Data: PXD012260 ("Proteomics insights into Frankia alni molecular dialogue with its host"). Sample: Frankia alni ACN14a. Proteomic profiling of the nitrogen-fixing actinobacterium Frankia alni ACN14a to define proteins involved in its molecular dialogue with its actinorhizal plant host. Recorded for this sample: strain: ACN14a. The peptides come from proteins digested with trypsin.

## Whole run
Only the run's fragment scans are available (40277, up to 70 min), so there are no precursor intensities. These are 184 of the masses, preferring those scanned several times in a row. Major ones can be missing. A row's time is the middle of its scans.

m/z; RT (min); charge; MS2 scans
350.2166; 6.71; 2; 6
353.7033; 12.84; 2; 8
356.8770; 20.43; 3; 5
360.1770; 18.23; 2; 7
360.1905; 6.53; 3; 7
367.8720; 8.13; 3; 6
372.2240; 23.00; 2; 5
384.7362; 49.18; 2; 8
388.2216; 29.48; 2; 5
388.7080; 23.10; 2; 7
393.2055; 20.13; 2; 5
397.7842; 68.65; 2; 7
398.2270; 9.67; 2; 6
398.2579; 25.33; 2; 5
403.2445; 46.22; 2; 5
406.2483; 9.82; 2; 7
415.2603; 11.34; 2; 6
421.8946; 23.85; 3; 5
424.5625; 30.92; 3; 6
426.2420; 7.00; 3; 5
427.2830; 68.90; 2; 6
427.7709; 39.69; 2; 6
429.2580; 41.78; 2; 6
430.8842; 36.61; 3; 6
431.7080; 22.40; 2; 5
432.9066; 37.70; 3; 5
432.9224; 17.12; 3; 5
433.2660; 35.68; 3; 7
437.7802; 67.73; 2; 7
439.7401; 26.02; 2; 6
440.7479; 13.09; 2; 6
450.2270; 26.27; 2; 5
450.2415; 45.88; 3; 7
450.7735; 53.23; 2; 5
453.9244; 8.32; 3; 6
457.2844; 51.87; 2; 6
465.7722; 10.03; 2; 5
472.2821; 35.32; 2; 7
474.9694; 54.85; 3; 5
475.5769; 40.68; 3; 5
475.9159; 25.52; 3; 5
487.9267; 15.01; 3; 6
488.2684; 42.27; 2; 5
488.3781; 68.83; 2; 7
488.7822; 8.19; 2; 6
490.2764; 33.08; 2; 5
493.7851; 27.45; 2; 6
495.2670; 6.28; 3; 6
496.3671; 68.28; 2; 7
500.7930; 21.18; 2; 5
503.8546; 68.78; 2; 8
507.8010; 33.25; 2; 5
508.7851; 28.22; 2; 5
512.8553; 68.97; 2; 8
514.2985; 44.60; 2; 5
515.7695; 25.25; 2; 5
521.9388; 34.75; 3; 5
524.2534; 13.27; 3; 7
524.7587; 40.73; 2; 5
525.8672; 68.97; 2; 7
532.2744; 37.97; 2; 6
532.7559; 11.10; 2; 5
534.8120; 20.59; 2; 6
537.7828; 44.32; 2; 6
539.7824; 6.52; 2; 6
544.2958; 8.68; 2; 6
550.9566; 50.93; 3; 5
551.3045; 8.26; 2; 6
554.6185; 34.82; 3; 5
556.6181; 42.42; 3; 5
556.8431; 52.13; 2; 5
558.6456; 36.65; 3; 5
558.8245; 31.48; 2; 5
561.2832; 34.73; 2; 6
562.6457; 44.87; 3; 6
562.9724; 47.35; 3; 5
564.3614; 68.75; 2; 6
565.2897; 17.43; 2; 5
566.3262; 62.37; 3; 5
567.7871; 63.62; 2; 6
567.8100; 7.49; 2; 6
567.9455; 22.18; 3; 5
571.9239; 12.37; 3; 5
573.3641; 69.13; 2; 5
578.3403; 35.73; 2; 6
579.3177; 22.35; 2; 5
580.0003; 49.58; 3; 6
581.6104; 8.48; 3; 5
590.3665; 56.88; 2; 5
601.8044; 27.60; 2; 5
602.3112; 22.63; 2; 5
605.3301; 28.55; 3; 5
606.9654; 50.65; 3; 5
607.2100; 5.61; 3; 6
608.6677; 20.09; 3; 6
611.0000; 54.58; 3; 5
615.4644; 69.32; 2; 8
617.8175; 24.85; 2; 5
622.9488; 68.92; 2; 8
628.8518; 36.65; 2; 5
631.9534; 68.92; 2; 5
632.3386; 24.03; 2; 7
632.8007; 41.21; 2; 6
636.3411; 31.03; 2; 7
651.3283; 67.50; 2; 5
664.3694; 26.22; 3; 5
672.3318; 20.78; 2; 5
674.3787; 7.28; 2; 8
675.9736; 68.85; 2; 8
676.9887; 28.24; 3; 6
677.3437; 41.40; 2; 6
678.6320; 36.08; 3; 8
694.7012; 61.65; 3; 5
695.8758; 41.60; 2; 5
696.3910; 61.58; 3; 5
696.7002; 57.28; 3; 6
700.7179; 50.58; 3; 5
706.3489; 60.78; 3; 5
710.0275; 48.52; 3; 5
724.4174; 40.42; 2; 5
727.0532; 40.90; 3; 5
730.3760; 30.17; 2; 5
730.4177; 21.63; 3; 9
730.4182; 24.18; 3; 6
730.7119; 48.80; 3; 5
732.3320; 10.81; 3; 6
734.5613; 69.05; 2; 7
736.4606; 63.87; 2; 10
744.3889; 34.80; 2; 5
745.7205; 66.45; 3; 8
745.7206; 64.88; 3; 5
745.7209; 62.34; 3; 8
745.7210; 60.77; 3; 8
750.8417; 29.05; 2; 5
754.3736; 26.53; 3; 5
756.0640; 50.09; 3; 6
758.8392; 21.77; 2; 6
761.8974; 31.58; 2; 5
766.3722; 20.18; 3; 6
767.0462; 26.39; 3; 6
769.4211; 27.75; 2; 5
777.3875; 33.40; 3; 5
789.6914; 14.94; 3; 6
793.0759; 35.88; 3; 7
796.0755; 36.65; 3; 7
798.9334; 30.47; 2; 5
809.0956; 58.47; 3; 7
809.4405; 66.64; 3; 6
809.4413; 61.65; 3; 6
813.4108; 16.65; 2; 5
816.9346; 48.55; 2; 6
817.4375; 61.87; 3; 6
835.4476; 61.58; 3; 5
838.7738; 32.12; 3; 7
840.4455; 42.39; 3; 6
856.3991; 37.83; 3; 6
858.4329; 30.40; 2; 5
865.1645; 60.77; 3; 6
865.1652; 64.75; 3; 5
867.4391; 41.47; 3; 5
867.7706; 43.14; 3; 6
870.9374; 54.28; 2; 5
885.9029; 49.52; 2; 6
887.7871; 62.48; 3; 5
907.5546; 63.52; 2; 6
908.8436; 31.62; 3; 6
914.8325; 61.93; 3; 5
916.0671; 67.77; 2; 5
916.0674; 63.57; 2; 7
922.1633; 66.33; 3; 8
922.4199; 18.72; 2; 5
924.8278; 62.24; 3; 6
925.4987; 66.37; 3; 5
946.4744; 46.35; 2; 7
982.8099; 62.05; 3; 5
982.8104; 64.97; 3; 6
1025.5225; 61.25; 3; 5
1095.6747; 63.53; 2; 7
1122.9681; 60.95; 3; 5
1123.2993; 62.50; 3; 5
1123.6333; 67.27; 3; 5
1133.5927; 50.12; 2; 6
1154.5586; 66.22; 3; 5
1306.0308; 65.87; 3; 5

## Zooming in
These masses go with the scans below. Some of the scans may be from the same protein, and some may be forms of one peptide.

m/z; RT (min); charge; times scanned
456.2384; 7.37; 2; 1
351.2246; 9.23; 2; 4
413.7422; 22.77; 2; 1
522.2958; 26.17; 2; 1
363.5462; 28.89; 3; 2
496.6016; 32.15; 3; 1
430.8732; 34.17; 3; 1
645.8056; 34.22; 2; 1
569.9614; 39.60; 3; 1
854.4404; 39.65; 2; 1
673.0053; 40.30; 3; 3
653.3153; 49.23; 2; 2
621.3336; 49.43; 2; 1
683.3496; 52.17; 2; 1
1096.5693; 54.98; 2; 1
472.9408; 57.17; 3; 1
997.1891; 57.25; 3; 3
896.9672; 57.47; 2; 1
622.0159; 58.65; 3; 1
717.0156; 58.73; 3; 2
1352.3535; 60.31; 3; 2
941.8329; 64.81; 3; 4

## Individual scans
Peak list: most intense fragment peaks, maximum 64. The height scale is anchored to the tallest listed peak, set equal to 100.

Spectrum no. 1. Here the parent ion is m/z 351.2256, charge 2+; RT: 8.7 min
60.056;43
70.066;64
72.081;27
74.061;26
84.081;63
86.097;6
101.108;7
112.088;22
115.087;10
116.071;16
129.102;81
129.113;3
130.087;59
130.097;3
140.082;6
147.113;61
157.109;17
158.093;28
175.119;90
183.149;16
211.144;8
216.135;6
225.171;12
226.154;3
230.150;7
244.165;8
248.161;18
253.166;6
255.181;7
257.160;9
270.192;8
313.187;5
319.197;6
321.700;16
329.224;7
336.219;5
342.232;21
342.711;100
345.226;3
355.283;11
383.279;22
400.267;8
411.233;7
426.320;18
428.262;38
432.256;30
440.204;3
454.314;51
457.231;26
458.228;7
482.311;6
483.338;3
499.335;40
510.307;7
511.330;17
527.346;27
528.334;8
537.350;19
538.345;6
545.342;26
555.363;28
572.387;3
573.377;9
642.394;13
Leading candidate: unidentified

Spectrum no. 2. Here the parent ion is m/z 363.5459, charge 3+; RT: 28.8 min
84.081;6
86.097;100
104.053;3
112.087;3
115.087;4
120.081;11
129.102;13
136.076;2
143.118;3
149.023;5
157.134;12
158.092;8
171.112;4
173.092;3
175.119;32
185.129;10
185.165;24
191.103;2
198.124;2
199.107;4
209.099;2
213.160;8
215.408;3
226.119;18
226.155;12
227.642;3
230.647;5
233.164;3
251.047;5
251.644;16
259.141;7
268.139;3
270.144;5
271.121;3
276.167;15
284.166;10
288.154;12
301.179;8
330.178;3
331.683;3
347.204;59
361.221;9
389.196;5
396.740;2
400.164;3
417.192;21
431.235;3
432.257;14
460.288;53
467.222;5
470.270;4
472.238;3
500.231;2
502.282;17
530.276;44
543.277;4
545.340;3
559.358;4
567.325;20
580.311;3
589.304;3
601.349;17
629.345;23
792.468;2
Leading candidate: MRELVLATR (confident)
Matched peaks:
86.10 imm(L/I)
347.20 y3
460.29 y4
530.28 b4
175.12 y1
185.17 internal LV-CO
629.35 b5
417.19 b3
601.35 a5
502.28 a4
276.17 y2
157.13 internal LA-CO
185.13 internal LA
158.09 y1-NH3
213.16 internal LV
259.14 y2-NH3
230.65 y4(2+)
389.20 a3
559.36 y5
271.12 b2-NH3
400.16 b3-NH3
173.09 internal AT
330.18 y3-NH3
112.09 imm(R-NH3)
104.05 imm(M)
209.10 b3(2+)

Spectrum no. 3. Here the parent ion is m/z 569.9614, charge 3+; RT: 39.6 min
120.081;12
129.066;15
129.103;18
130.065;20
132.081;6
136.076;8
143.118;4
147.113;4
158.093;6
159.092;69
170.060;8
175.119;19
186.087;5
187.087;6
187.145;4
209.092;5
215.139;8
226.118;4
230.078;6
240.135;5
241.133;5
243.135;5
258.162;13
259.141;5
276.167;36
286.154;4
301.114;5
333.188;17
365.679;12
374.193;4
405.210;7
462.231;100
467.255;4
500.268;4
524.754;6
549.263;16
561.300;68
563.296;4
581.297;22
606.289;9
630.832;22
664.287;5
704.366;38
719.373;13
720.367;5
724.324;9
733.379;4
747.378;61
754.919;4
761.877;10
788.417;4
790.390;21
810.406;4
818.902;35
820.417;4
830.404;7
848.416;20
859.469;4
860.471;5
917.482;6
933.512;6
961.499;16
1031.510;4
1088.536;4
Leading candidate: IEKEGYAGIWVGETR (confident)
Matched peaks:
462.23 y4
159.09 imm(W)
561.30 y5
747.38 y6
276.17 y2
848.42 b8
175.12 y1
961.50 b9
258.16 internal WV-CO
365.68 y6-NH3(2+)
215.14 a2
136.08 imm(Y)
830.40 b8-H2O
405.21 y3
158.09 y1-NH3
917.48 y8
259.14 y2-NH3
860.47 y7
243.14 b2
286.15 internal WV
820.42 a8
500.27 b4
374.19 y6(2+)
733.38 y13(2+)
Probably mixed in: AGGDFVLRVEDTDASR/3 at m/z 569.95, with b2 129.07, b3 186.09, b4 301.11, y3 333.19, y5 549.26, y6 664.29

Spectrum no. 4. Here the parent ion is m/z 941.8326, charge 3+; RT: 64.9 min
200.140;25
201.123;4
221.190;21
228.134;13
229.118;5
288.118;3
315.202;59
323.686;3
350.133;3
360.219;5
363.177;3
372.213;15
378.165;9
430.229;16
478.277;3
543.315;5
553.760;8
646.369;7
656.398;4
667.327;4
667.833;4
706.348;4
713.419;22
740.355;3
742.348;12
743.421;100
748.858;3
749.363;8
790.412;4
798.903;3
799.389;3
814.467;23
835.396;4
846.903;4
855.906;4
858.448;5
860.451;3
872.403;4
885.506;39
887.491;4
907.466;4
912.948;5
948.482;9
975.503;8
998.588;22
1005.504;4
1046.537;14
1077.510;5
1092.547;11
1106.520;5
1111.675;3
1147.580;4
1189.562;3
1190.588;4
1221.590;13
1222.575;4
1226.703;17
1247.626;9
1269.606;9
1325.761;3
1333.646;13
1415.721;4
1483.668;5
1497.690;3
Leading candidate: no confident match

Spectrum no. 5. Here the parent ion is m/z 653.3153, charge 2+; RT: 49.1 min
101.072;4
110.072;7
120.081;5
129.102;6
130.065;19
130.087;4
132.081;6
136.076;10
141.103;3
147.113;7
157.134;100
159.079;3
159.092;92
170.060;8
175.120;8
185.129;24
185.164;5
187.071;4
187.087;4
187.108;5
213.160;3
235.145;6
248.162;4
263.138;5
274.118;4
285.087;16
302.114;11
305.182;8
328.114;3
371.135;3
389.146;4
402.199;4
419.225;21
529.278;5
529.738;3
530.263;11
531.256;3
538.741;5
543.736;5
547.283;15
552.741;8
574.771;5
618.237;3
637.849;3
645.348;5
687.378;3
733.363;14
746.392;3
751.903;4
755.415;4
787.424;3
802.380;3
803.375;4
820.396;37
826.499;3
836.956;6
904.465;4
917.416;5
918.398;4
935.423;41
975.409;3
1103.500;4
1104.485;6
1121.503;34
Leading candidate: AIWDSWQNGTK (confident)
Matched peaks:
157.13 a2
159.09 imm(W)
935.42 y8
820.40 y7
1121.50 y9
185.13 b2
419.23 y4
547.28 y5
733.36 y6
302.11 internal WD
530.26 y5-NH3
305.18 y3
552.74 y9-NH3(2+)
147.11 y1
129.10 y1-H2O
1104.49 y9-NH3
917.42 y8-H2O
529.28 y5-H2O
918.40 y8-NH3
389.15 internal WDS
803.38 y7-NH3
101.07 imm(Q)
248.16 y2
402.20 y4-NH3
130.09 y1-NH3
1103.50 y9-H2O
274.12 internal SW
371.14 internal WDS-H2O
802.38 y7-H2O

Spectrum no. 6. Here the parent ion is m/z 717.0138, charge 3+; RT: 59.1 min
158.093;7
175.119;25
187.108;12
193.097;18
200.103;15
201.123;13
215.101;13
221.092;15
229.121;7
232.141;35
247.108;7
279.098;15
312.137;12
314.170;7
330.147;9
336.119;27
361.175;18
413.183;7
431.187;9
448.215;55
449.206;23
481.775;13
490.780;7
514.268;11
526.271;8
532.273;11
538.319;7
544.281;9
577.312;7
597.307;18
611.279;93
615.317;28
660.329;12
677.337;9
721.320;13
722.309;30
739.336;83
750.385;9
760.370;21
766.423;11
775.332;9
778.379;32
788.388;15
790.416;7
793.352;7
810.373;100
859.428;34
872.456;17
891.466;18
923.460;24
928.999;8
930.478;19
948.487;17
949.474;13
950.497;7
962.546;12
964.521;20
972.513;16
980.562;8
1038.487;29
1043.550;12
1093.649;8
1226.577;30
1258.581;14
Leading candidate: TPMTLAYLGYDLAQYSEGR (confident)
Matched peaks:
810.37 y7
611.28 y5
739.34 y6
448.22 y4
232.14 y2
778.38 b7
722.31 y6-NH3
1226.58 b11
1038.49 y9
615.32 b6
336.12 internal GYD
175.12 y1
923.46 y8
449.21 internal LGYD
760.37 b7-H2O
930.48 b9-H2O
891.47 b8
597.31 b6-H2O
193.10 internal GY-CO
948.49 b9
221.09 internal GY
279.10 internal YD
200.10 internal AQ
1258.58 y11
721.32 y6-H2O
312.14 b3-H2O
514.27 internal PMTLA
431.19 y4-NH3
677.34 internal PMTLAY
544.28 b5
330.15 b3
750.39 a7
526.27 b5-H2O
793.35 y7-NH3
413.18 b4-H2O
158.09 y1-NH3

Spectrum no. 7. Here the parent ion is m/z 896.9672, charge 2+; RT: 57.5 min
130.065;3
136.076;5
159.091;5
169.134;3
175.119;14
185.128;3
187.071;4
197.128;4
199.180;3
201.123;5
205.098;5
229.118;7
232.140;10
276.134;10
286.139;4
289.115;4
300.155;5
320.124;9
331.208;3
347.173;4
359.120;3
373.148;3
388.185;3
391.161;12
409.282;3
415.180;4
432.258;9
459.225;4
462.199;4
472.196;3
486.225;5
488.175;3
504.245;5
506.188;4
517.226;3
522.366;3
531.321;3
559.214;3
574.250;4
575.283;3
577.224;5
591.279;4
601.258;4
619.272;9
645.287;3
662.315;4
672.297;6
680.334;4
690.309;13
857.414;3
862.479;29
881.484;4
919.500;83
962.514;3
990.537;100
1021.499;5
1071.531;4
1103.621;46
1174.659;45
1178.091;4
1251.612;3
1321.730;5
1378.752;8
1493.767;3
Leading candidate: ADLDGFAIAGPSFVTVGR (confident)
Matched peaks:
990.54 y10
919.50 y9
1103.62 y11
1174.66 y12
862.48 y8
175.12 y1
690.31 b7
391.16 internal DGFA
232.14 y2
276.13 internal GFA
619.27 b6
320.12 internal DGF
432.26 y4
1378.75 y14
229.12 internal DL
672.30 b7-H2O
1321.73 y13
300.16 b3
205.10 internal GF
201.12 internal VT
591.28 a6
415.18 b4
601.26 b6-H2O
187.07 b2
662.32 a7
286.14 internal LDG
185.13 internal AI
1493.77 y15
531.32 y5
331.21 y3

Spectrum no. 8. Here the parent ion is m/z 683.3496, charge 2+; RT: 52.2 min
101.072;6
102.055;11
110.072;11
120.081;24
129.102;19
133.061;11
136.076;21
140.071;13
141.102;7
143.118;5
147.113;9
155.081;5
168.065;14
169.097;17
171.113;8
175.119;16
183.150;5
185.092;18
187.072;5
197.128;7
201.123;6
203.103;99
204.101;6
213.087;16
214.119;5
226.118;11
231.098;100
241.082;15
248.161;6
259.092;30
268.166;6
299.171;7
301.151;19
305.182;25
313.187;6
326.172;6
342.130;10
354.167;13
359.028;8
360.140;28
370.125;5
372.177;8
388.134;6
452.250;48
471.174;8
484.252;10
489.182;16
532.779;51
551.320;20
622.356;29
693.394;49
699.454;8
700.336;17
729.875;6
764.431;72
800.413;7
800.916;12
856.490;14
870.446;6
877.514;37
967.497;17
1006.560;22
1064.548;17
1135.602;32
Leading candidate: TEEELAAAVFGTK (confident)
Matched peaks:
231.10 b2
203.10 a2
764.43 y8
693.39 y7
452.25 y4
877.51 y9
1135.60 y11
259.09 internal EE
622.36 y6
360.14 b3
305.18 y3
120.08 imm(F)
1006.56 y10
551.32 y5
129.10 y1-H2O
489.18 b4
213.09 b2-H2O
241.08 internal EE-H2O
354.17 internal EEL-H2O
102.06 imm(E)
342.13 b3-H2O
147.11 y1
372.18 internal EEL
171.11 internal AV
471.17 b4-H2O
313.19 internal AAAV
248.16 y2
388.13 internal EEE
143.12 internal AV-CO
370.13 internal EEE-H2O
214.12 internal AAA

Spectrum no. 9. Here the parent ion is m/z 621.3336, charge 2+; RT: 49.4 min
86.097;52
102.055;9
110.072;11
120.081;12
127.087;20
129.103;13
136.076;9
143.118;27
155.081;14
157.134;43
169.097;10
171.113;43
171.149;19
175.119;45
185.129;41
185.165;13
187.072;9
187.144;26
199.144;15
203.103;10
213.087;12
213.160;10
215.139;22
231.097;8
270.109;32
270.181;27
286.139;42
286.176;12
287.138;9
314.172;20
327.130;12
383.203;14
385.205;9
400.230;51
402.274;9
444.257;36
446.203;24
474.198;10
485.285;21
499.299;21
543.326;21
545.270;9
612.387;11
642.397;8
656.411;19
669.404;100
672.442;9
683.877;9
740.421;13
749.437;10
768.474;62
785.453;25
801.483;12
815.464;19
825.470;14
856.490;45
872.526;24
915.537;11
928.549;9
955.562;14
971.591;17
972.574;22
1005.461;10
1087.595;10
Leading candidate: GPDGFVGLVPAGR (confident)
Matched peaks:
669.40 y7
768.47 y8
86.10 imm(L/I)
400.23 y4
175.12 y1
270.11 b3
270.18 internal VGL
446.20 a5
499.30 y5
127.09 a2
155.08 b2
383.20 y4-NH3
120.08 imm(F)
327.13 b4
612.39 y6
915.54 y9
474.20 b5
1087.60 y11
Probably mixed in: ADVVAELVPTAR/2 at m/z 620.85, with b2 187.07, b3 286.14, y4 444.26, y5 543.33, y6 656.41, y7 785.45, y8 856.49, y9 955.56

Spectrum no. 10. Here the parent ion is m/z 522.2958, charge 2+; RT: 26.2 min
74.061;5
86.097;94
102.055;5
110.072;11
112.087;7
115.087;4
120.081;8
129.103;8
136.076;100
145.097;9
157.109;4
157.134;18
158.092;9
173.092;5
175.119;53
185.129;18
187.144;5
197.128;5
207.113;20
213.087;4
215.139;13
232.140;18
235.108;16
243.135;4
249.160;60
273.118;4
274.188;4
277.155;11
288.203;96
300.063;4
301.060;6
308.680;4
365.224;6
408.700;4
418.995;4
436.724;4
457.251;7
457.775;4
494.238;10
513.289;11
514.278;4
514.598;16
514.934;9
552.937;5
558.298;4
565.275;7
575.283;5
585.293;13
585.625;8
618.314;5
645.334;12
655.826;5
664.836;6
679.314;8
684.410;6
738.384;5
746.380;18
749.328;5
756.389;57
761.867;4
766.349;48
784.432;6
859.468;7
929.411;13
Leading candidate: ALLTSTPQGR (confident)
Matched peaks:
86.10 imm(L/I)
175.12 y1
157.13 a2
185.13 b2
746.38 y7
232.14 y2
645.33 y6
513.29 prec-H2O(2+)
158.09 y1-NH3
859.47 y8
457.25 y4
112.09 imm(R-NH3)
74.06 imm(T)
157.11 y1-H2O
558.30 y5
Probably mixed in: IYSNAGFDR/2 at m/z 521.75, with b2 277.16, y4 494.24, y5 565.28, y6 679.31, y7 766.35, y8 929.41

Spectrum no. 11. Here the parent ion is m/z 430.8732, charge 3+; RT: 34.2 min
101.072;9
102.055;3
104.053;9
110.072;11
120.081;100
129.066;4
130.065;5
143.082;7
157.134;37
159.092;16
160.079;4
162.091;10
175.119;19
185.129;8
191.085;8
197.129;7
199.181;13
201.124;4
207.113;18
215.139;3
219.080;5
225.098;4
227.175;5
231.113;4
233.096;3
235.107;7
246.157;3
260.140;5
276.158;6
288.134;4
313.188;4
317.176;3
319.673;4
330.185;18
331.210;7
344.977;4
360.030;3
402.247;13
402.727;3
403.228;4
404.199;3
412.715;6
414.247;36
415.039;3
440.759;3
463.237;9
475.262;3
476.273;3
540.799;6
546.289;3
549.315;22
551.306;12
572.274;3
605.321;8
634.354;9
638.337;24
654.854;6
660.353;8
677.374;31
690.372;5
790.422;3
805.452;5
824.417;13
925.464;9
Leading candidate: FSMTWSHPAAR (confident)
Matched peaks:
120.08 imm(F)
414.25 y4
638.34 y6
175.12 y1
207.11 a2
159.09 imm(W)
824.42 y7
551.31 y5
110.07 imm(H)
463.24 y8(2+)
104.05 imm(M)
925.46 y8
191.09 internal SM-CO
143.08 internal AA
235.11 b2
412.72 y7(2+)
276.16 y5(2+)
260.14 internal TW-CO
219.08 internal SM
225.10 internal SH
319.67 y6(2+)
288.13 internal TW
572.27 y10(2+)
404.20 y7-NH3(2+)
246.16 y2
233.10 internal MT

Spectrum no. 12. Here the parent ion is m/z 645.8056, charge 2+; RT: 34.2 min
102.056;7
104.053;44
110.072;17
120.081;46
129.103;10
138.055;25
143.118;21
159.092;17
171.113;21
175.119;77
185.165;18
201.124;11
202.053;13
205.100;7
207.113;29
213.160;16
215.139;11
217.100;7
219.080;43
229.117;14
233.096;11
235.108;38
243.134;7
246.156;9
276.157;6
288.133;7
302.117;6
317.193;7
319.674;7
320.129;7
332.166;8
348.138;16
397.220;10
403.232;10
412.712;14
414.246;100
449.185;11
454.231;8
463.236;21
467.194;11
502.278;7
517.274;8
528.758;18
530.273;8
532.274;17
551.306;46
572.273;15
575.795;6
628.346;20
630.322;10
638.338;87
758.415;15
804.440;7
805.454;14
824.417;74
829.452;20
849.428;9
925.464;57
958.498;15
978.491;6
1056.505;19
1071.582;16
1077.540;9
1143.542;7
The same neutral mass as scan 11, in a different charge state and at about the same time. Shared peaks include that scan's y5(2+), y6, y6(2+), y7, y7(2+), y8, y8(2+) and y10(2+).
Leading candidate: FSMTWSHPAAR (confident)
Matched peaks:
414.25 y4
638.34 y6
175.12 y1
824.42 y7
925.46 y8
120.08 imm(F)
551.31 y5
104.05 imm(M)
219.08 internal SM
235.11 b2
207.11 a2
463.24 y8(2+)
1056.51 y9
528.76 y9(2+)
159.09 imm(W)
110.07 imm(H)
348.14 b3-H2O
572.27 y10(2+)
412.71 y7(2+)
449.19 b4-H2O
467.19 b4
233.10 internal MT
397.22 y4-NH3
246.16 y2
454.23 y8-H2O(2+)
217.10 b2-H2O
205.10 internal MT-CO
1143.54 y10
320.13 internal SMT
288.13 internal TW
317.19 y3
319.67 y6(2+)
276.16 y5(2+)
302.12 internal SMT-H2O

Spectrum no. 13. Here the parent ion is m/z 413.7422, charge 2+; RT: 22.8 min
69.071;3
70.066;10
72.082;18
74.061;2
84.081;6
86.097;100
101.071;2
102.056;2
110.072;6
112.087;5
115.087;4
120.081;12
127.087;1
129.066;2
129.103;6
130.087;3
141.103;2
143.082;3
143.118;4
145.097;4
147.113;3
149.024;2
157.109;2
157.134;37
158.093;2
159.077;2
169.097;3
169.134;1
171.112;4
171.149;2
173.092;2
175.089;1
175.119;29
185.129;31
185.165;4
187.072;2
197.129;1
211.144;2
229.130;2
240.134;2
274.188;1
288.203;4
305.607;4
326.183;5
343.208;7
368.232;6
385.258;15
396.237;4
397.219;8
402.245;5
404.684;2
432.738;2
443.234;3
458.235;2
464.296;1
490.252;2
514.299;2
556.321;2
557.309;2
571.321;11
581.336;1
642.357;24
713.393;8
Leading candidate: IAAGEPLR (fairly confident)
Matched peaks:
86.10 imm(L/I)
157.13 a2
185.13 b2
175.12 y1
642.36 y6
385.26 y3
571.32 y5
70.07 imm(P)
713.39 y7
368.23 y3-NH3
112.09 imm(R-NH3)
115.09 internal AA-CO
288.20 y2
143.08 internal AA
102.06 imm(E)
158.09 y1-NH3
211.14 internal PL
129.07 internal AG
514.30 y4
159.08 internal GE-CO
157.11 y1-H2O
101.07 internal AG-CO
187.07 internal GE

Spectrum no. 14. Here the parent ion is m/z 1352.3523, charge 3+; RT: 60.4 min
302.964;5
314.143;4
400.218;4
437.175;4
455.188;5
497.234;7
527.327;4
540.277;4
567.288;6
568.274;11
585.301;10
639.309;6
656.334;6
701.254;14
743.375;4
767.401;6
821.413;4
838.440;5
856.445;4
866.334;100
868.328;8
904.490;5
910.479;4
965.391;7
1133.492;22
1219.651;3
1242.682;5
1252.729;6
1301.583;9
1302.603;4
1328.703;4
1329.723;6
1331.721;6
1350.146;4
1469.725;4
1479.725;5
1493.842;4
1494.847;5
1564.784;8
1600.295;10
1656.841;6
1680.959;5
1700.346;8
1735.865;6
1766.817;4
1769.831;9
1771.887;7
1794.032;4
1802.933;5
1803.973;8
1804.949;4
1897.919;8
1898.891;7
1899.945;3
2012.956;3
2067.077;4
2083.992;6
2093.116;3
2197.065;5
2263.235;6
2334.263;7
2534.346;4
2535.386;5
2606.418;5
Leading candidate: not identified

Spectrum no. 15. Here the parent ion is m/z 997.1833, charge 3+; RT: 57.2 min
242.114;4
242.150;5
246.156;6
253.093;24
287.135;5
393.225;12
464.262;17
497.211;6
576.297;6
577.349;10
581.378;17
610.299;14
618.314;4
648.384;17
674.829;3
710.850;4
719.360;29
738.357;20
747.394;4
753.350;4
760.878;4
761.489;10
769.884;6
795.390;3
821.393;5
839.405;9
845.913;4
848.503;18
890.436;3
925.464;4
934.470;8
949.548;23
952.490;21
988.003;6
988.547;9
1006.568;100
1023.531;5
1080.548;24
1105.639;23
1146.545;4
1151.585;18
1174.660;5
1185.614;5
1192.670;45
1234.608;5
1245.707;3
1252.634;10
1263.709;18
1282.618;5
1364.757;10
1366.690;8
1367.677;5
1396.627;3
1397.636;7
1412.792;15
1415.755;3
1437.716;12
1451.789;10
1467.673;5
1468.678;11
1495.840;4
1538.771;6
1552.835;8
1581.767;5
Leading candidate: HDPFLQTLQATNATSTASVGTSIAIAFAR (confident)
Matched peaks:
1006.57 y10
1192.67 y12
719.36 b13(2+)
253.09 b2
1080.55 b9
949.55 y9
1105.64 y11
952.49 b8
738.36 b6
1263.71 y13
1151.59 b10
848.50 y8
464.26 y4
648.38 y6
610.30 b5
1437.72 b13
393.23 y3
1364.76 y14
577.35 y5
1451.79 y15
1252.63 b11
839.41 b7
1552.84 y16
1538.77 b14
246.16 y2
769.88 b14(2+)
497.21 b4
576.30 b10(2+)
1174.66 y12-H2O
242.15 internal LQ
287.14 internal ATN
821.39 b7-H2O
760.88 b14-H2O(2+)
710.85 b13-NH3(2+)
1245.71 y13-H2O
890.44 b17-H2O(2+)

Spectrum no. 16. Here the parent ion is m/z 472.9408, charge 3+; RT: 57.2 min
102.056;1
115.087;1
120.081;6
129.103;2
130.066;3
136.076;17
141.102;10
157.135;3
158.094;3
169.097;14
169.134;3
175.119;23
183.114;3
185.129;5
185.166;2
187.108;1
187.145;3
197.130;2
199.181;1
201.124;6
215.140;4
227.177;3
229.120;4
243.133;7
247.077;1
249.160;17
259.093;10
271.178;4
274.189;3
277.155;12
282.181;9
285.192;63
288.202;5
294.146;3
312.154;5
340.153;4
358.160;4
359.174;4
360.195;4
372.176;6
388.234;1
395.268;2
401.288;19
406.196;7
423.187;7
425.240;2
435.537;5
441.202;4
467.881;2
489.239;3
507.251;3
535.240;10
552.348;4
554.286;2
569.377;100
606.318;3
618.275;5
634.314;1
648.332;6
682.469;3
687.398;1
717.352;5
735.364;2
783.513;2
Leading candidate: YLEEVTLPALLR (confident)
Matched peaks:
569.38 y5
285.19 y5(2+)
175.12 y1
401.29 y3
249.16 a2
136.08 imm(Y)
169.10 internal PA
277.16 b2
535.24 b4
141.10 internal PA-CO
259.09 internal EE
282.18 internal LPA
243.13 internal LE
406.20 b3
201.12 internal VT
372.18 internal LEE
185.13 internal AL
288.20 y2
717.35 b6-H2O
552.35 y5-NH3
358.16 internal EEV
271.18 y2-NH3
215.14 internal TL
229.12 internal EV
340.15 internal EEV-H2O
682.47 y6
183.11 internal VT-H2O
158.09 y1-NH3
157.14 internal AL-CO
227.18 internal LL
606.32 a5
187.15 internal TL-CO
197.13 internal TL-H2O
735.36 b6
395.27 internal LPAL
783.51 y7
199.18 internal LL-CO
102.06 imm(E)
634.31 b5

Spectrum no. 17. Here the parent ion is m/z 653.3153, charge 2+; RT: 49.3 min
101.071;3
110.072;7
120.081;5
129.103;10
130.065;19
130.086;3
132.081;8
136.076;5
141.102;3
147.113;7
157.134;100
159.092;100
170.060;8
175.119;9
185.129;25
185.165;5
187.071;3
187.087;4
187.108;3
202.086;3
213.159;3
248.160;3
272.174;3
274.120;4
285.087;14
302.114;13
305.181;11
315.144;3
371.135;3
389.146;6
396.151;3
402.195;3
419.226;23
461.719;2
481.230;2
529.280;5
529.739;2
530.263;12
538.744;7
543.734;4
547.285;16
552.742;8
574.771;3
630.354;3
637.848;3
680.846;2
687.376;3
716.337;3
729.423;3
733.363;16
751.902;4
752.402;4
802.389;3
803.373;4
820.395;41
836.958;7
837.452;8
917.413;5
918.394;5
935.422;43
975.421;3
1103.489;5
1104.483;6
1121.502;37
The same precursor as scan 5 and at about the same time. The peaks in common include that scan's y2, y3, y4, y5, y6, y7, y8 and y9.
Leading candidate: AIWDSWQNGTK (confident)
Matched peaks:
157.13 a2
159.09 imm(W)
935.42 y8
820.40 y7
1121.50 y9
185.13 b2
419.23 y4
547.29 y5
733.36 y6
302.11 internal WD
305.18 y3
129.10 y1-H2O
552.74 y9-NH3(2+)
147.11 y1
389.15 internal WDS
1104.48 y9-NH3
917.41 y8-H2O
918.39 y8-NH3
1103.49 y9-H2O
274.12 internal SW
803.37 y7-NH3
130.09 y1-NH3
371.14 internal WDS-H2O
248.16 y2
402.20 y4-NH3
716.34 y6-NH3
315.14 internal WQ
802.39 y7-H2O
101.07 imm(Q)

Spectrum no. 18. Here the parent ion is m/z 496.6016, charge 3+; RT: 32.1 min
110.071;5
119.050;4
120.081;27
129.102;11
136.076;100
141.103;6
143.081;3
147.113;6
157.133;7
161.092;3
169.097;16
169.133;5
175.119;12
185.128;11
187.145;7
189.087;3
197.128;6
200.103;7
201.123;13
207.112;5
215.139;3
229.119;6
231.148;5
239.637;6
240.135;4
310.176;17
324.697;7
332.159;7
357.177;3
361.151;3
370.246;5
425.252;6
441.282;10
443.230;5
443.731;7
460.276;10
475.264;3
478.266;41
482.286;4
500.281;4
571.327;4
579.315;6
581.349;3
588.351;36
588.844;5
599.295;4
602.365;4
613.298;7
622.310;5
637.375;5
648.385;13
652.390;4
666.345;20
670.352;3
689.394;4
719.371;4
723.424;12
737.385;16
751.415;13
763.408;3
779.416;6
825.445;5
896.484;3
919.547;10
Leading candidate: KQIAFYASTPAYK (confident)
Matched peaks:
136.08 imm(Y)
478.27 y4
588.35 b5
120.08 b2-H2O(2+)
666.35 y6
310.18 y2
169.10 internal PA
737.39 y7
751.42 b6
723.42 a6
129.10 y1-H2O
185.13 internal IA
441.28 b4
157.13 internal IA-CO
332.16 internal PAY
579.32 y5
141.10 internal PA-CO
239.64 y4(2+)
147.11 y1
370.25 b3
571.33 b5-NH3
240.14 b2-NH3
719.37 y7-H2O
161.09 internal ST-CO
189.09 internal ST
357.18 internal ASTP

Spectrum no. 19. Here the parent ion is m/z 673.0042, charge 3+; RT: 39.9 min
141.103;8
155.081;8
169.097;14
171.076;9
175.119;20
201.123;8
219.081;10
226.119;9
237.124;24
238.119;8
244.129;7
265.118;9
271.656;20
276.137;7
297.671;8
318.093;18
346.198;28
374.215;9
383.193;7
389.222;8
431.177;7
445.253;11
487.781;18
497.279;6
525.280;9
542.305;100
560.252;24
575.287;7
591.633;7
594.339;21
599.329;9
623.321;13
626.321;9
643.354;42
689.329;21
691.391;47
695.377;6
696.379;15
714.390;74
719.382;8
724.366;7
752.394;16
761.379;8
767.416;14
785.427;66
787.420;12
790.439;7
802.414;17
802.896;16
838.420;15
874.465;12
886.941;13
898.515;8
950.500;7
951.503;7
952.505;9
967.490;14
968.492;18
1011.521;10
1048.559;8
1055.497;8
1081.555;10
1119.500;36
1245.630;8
Leading candidate: M[Oxidation]KIDANLSDDLAATPAGAAR (confident)
Matched peaks:
542.31 y6
714.39 y8
785.43 y9
643.35 y7
1119.50 b10
560.25 b10(2+)
689.33 b6
271.66 y6(2+)
175.12 y1
318.09 internal SDD
802.41 b7
696.38 y8-H2O
767.42 y9-H2O
169.10 internal PA
445.25 y5
226.12 internal PAG
525.28 y6-NH3
374.22 y4
626.32 y7-NH3
1055.50 b10-CH4SO
201.12 internal LS
898.52 y10
141.10 internal PA-CO
389.22 b3
276.14 b2
431.18 internal LSDD
575.29 b5
Probably mixed in: DKPGVEPPFPGTTPPAGPPR/3 at m/z 672.02, with b2 244.13, y6 594.34, y7 691.39, y10 950.50, b9 967.49

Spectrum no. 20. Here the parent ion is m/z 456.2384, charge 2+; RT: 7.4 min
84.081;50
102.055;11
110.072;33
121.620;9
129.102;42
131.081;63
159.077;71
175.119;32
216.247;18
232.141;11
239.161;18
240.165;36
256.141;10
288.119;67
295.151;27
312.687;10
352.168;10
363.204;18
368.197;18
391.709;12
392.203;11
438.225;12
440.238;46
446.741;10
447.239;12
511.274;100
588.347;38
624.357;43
Leading candidate: SAEIAAHGR (confident)
Matched peaks:
511.27 y5
159.08 b2
288.12 b3
131.08 a2
440.24 y4
624.36 y6
110.07 imm(H)
175.12 y1
368.20 y7-H2O(2+)
447.24 prec-H2O(2+)
102.06 imm(E)
232.14 y2
352.17 y3-NH3
256.14 y5(2+)
312.69 y6(2+)

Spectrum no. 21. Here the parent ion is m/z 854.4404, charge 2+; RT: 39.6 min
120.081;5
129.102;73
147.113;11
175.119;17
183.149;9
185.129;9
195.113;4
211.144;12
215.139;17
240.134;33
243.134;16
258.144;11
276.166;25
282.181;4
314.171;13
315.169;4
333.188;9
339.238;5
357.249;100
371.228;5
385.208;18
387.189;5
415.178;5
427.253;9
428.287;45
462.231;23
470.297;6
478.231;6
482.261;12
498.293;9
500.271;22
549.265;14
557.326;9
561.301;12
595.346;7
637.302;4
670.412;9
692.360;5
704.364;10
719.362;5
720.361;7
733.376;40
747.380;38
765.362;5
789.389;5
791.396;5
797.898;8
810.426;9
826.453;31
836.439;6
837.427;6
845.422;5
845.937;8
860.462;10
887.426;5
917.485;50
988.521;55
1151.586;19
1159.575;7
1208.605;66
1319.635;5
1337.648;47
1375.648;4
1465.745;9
The same neutral mass as scan 3, in a different charge state and at about the same time. Recurring here: that scan's y1, y2, y4, y5, y6, y7, y8 and y13(2+).
Leading candidate: IEKEGYAGIWVGETR (confident)
Matched peaks:
1208.61 y11
988.52 y9
917.49 y8
1337.65 y12
733.38 y13(2+)
747.38 y6
240.13 internal EK-H2O
276.17 y2
462.23 y4
500.27 b4
1151.59 y10
215.14 a2
175.12 y1
243.13 b2
561.30 y5
482.26 b4-H2O
258.14 internal EK
860.46 y7
1465.75 y13
797.90 y14(2+)
720.36 b6
478.23 internal KEGY
1319.64 y12-H2O
692.36 a6
371.23 b3
789.39 y14-NH3(2+)
791.40 b7
387.19 internal EKE

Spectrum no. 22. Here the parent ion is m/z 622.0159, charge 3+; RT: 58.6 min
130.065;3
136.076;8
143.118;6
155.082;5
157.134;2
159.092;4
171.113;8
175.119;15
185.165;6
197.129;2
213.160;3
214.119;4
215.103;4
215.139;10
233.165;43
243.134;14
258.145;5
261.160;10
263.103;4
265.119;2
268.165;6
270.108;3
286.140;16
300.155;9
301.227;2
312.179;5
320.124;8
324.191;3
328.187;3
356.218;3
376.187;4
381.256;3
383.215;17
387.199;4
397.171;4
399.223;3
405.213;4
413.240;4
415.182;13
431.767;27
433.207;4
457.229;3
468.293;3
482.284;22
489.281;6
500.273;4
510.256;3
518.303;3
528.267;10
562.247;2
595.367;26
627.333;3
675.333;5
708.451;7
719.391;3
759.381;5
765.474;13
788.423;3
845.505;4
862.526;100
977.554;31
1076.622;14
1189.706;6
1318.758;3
Leading candidate: LFDGLELVDPGLLVAHR (confident)
Matched peaks:
862.53 y8
233.17 a2
977.55 y9
431.77 y8(2+)
595.37 y5
482.28 y4
383.22 y3
286.14 internal DGL
175.12 y1
1076.62 y10
243.13 internal LE
415.18 internal DGLE
765.47 y7
215.14 internal LE-CO
261.16 b2
300.16 internal GLE
171.11 internal GL
320.12 internal FDG
708.45 y6
185.17 internal LV-CO
143.12 internal GL-CO
1189.71 y11
268.17 internal PGL
489.28 y9(2+)
155.08 internal PG
312.18 y2
675.33 b6
413.24 internal GLEL
433.21 b4
376.19 b3
405.21 a4
263.10 internal FD
845.51 y8-NH3
215.10 internal VD
270.11 internal DPG
213.16 internal LV
328.19 internal LVD
356.22 internal LEL
457.23 internal ELVD
1318.76 y12
788.42 b7

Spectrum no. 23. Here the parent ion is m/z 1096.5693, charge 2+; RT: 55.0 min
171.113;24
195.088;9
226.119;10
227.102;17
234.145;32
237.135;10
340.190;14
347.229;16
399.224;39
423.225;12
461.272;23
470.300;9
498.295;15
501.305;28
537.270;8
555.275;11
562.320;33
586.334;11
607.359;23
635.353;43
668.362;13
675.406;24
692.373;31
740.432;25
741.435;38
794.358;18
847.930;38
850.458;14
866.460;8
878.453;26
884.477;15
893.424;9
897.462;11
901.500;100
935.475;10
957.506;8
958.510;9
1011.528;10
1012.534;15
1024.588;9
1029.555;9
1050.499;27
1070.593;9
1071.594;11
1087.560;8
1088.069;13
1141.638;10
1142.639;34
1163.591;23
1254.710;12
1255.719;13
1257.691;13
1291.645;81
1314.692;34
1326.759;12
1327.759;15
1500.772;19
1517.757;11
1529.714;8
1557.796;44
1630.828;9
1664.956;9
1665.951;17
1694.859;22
Leading candidate: AVLDVHGWGDLQPELTNLSK (confident)
Matched peaks:
901.50 y8
1291.65 b12
1557.80 y14
635.35 b6
399.22 b4
847.93 y15(2+)
1142.64 y10
1314.69 y12
562.32 y5
234.15 y2
692.37 b7
1050.50 b10
878.45 b8
171.11 b2
675.41 y6
461.27 y4
1163.59 b11
607.36 a6
1694.86 y15
1500.77 y13
227.10 internal PE
347.23 y3
498.30 b5
1012.53 y9-NH3
884.48 y8-NH3
340.19 internal PEL
850.46 a8
668.36 internal PELTNL
1088.07 prec-NH3(2+)
897.46 y16(2+)
555.28 internal PELTN
226.12 internal QP
237.14 internal VH
1011.53 y18(2+)
935.48 b9
1630.83 b15
470.30 a5
195.09 internal HG
1029.56 y9
1087.56 prec-H2O(2+)

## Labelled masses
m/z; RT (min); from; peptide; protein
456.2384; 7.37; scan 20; SAEIAAHGR; CTP synthase (glutamine hydrolyzing) (Q0RAX9)
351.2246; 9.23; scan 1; no label; -
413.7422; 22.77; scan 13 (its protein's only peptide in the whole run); IAAGEPLR; accC (rests on one peptide)
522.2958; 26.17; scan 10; ALLTSTPQGR; Methyltransferase (Q0RT12)
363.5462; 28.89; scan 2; MRELVLATR; N5,N10-methylenetetrahydromethanopterin reductase-related protein (Q0RGH2)
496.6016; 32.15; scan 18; KQIAFYASTPAYK; N5,N10-methylenetetrahydromethanopterin reductase-related protein (Q0RGH2)
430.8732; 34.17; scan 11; FSMTWSHPAAR; N5,N10-methylenetetrahydromethanopterin reductase-related protein (Q0RGH2)
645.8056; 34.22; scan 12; FSMTWSHPAAR; N5,N10-methylenetetrahydromethanopterin reductase-related protein (Q0RGH2)
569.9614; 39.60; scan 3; IEKEGYAGIWVGETR; N5,N10-methylenetetrahydromethanopterin reductase-related protein (Q0RGH2)
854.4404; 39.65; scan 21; IEKEGYAGIWVGETR; N5,N10-methylenetetrahydromethanopterin reductase-related protein (Q0RGH2)
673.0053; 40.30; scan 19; M[Oxidation]KIDANLSDDLAATPAGAAR; N5,N10-methylenetetrahydromethanopterin reductase-related protein (Q0RGH2)
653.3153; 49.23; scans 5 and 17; AIWDSWQNGTK; N5,N10-methylenetetrahydromethanopterin reductase-related protein (Q0RGH2)
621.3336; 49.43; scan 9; GPDGFVGLVPAGR; Uncharacterized protein (Q0RPZ9)
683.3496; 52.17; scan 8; TEEELAAAVFGTK; N5,N10-methylenetetrahydromethanopterin reductase-related protein (Q0RGH2)
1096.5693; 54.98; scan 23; AVLDVHGWGDLQPELTNLSK; N5,N10-methylenetetrahydromethanopterin reductase-related protein (Q0RGH2)
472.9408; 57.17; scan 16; YLEEVTLPALLR; N5,N10-methylenetetrahydromethanopterin reductase-related protein (Q0RGH2)
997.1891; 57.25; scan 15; HDPFLQTLQATNATSTASVGTSIAIAFAR; N5,N10-methylenetetrahydromethanopterin reductase-related protein (Q0RGH2)
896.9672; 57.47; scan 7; ADLDGFAIAGPSFVTVGR; N5,N10-methylenetetrahydromethanopterin reductase-related protein (Q0RGH2)
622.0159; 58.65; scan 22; LFDGLELVDPGLLVAHR; Methyltransferase (Q0RT12)
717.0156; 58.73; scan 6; TPMTLAYLGYDLAQYSEGR; N5,N10-methylenetetrahydromethanopterin reductase-related protein (Q0RGH2)
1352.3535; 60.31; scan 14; no label; -
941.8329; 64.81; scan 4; no label; -

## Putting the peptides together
- Scans 2, 3, 5, 6, 7, 8, 11, 12, 15, 16, 17, 18, 19, 21 and 23: 12 peptides of N5,N10-methylenetetrahydromethanopterin reductase-related protein (FRAAL4774, Q0RGH2). These scans cover residues 1-83, 100-130, 189-200 and 208-271 of its 335 residues.
- Scans 10 and 22: 2 peptides of Methyltransferase (FRAAL0617, Q0RT12). These scans cover residues 128-137 and 239-255 of its 281 residues.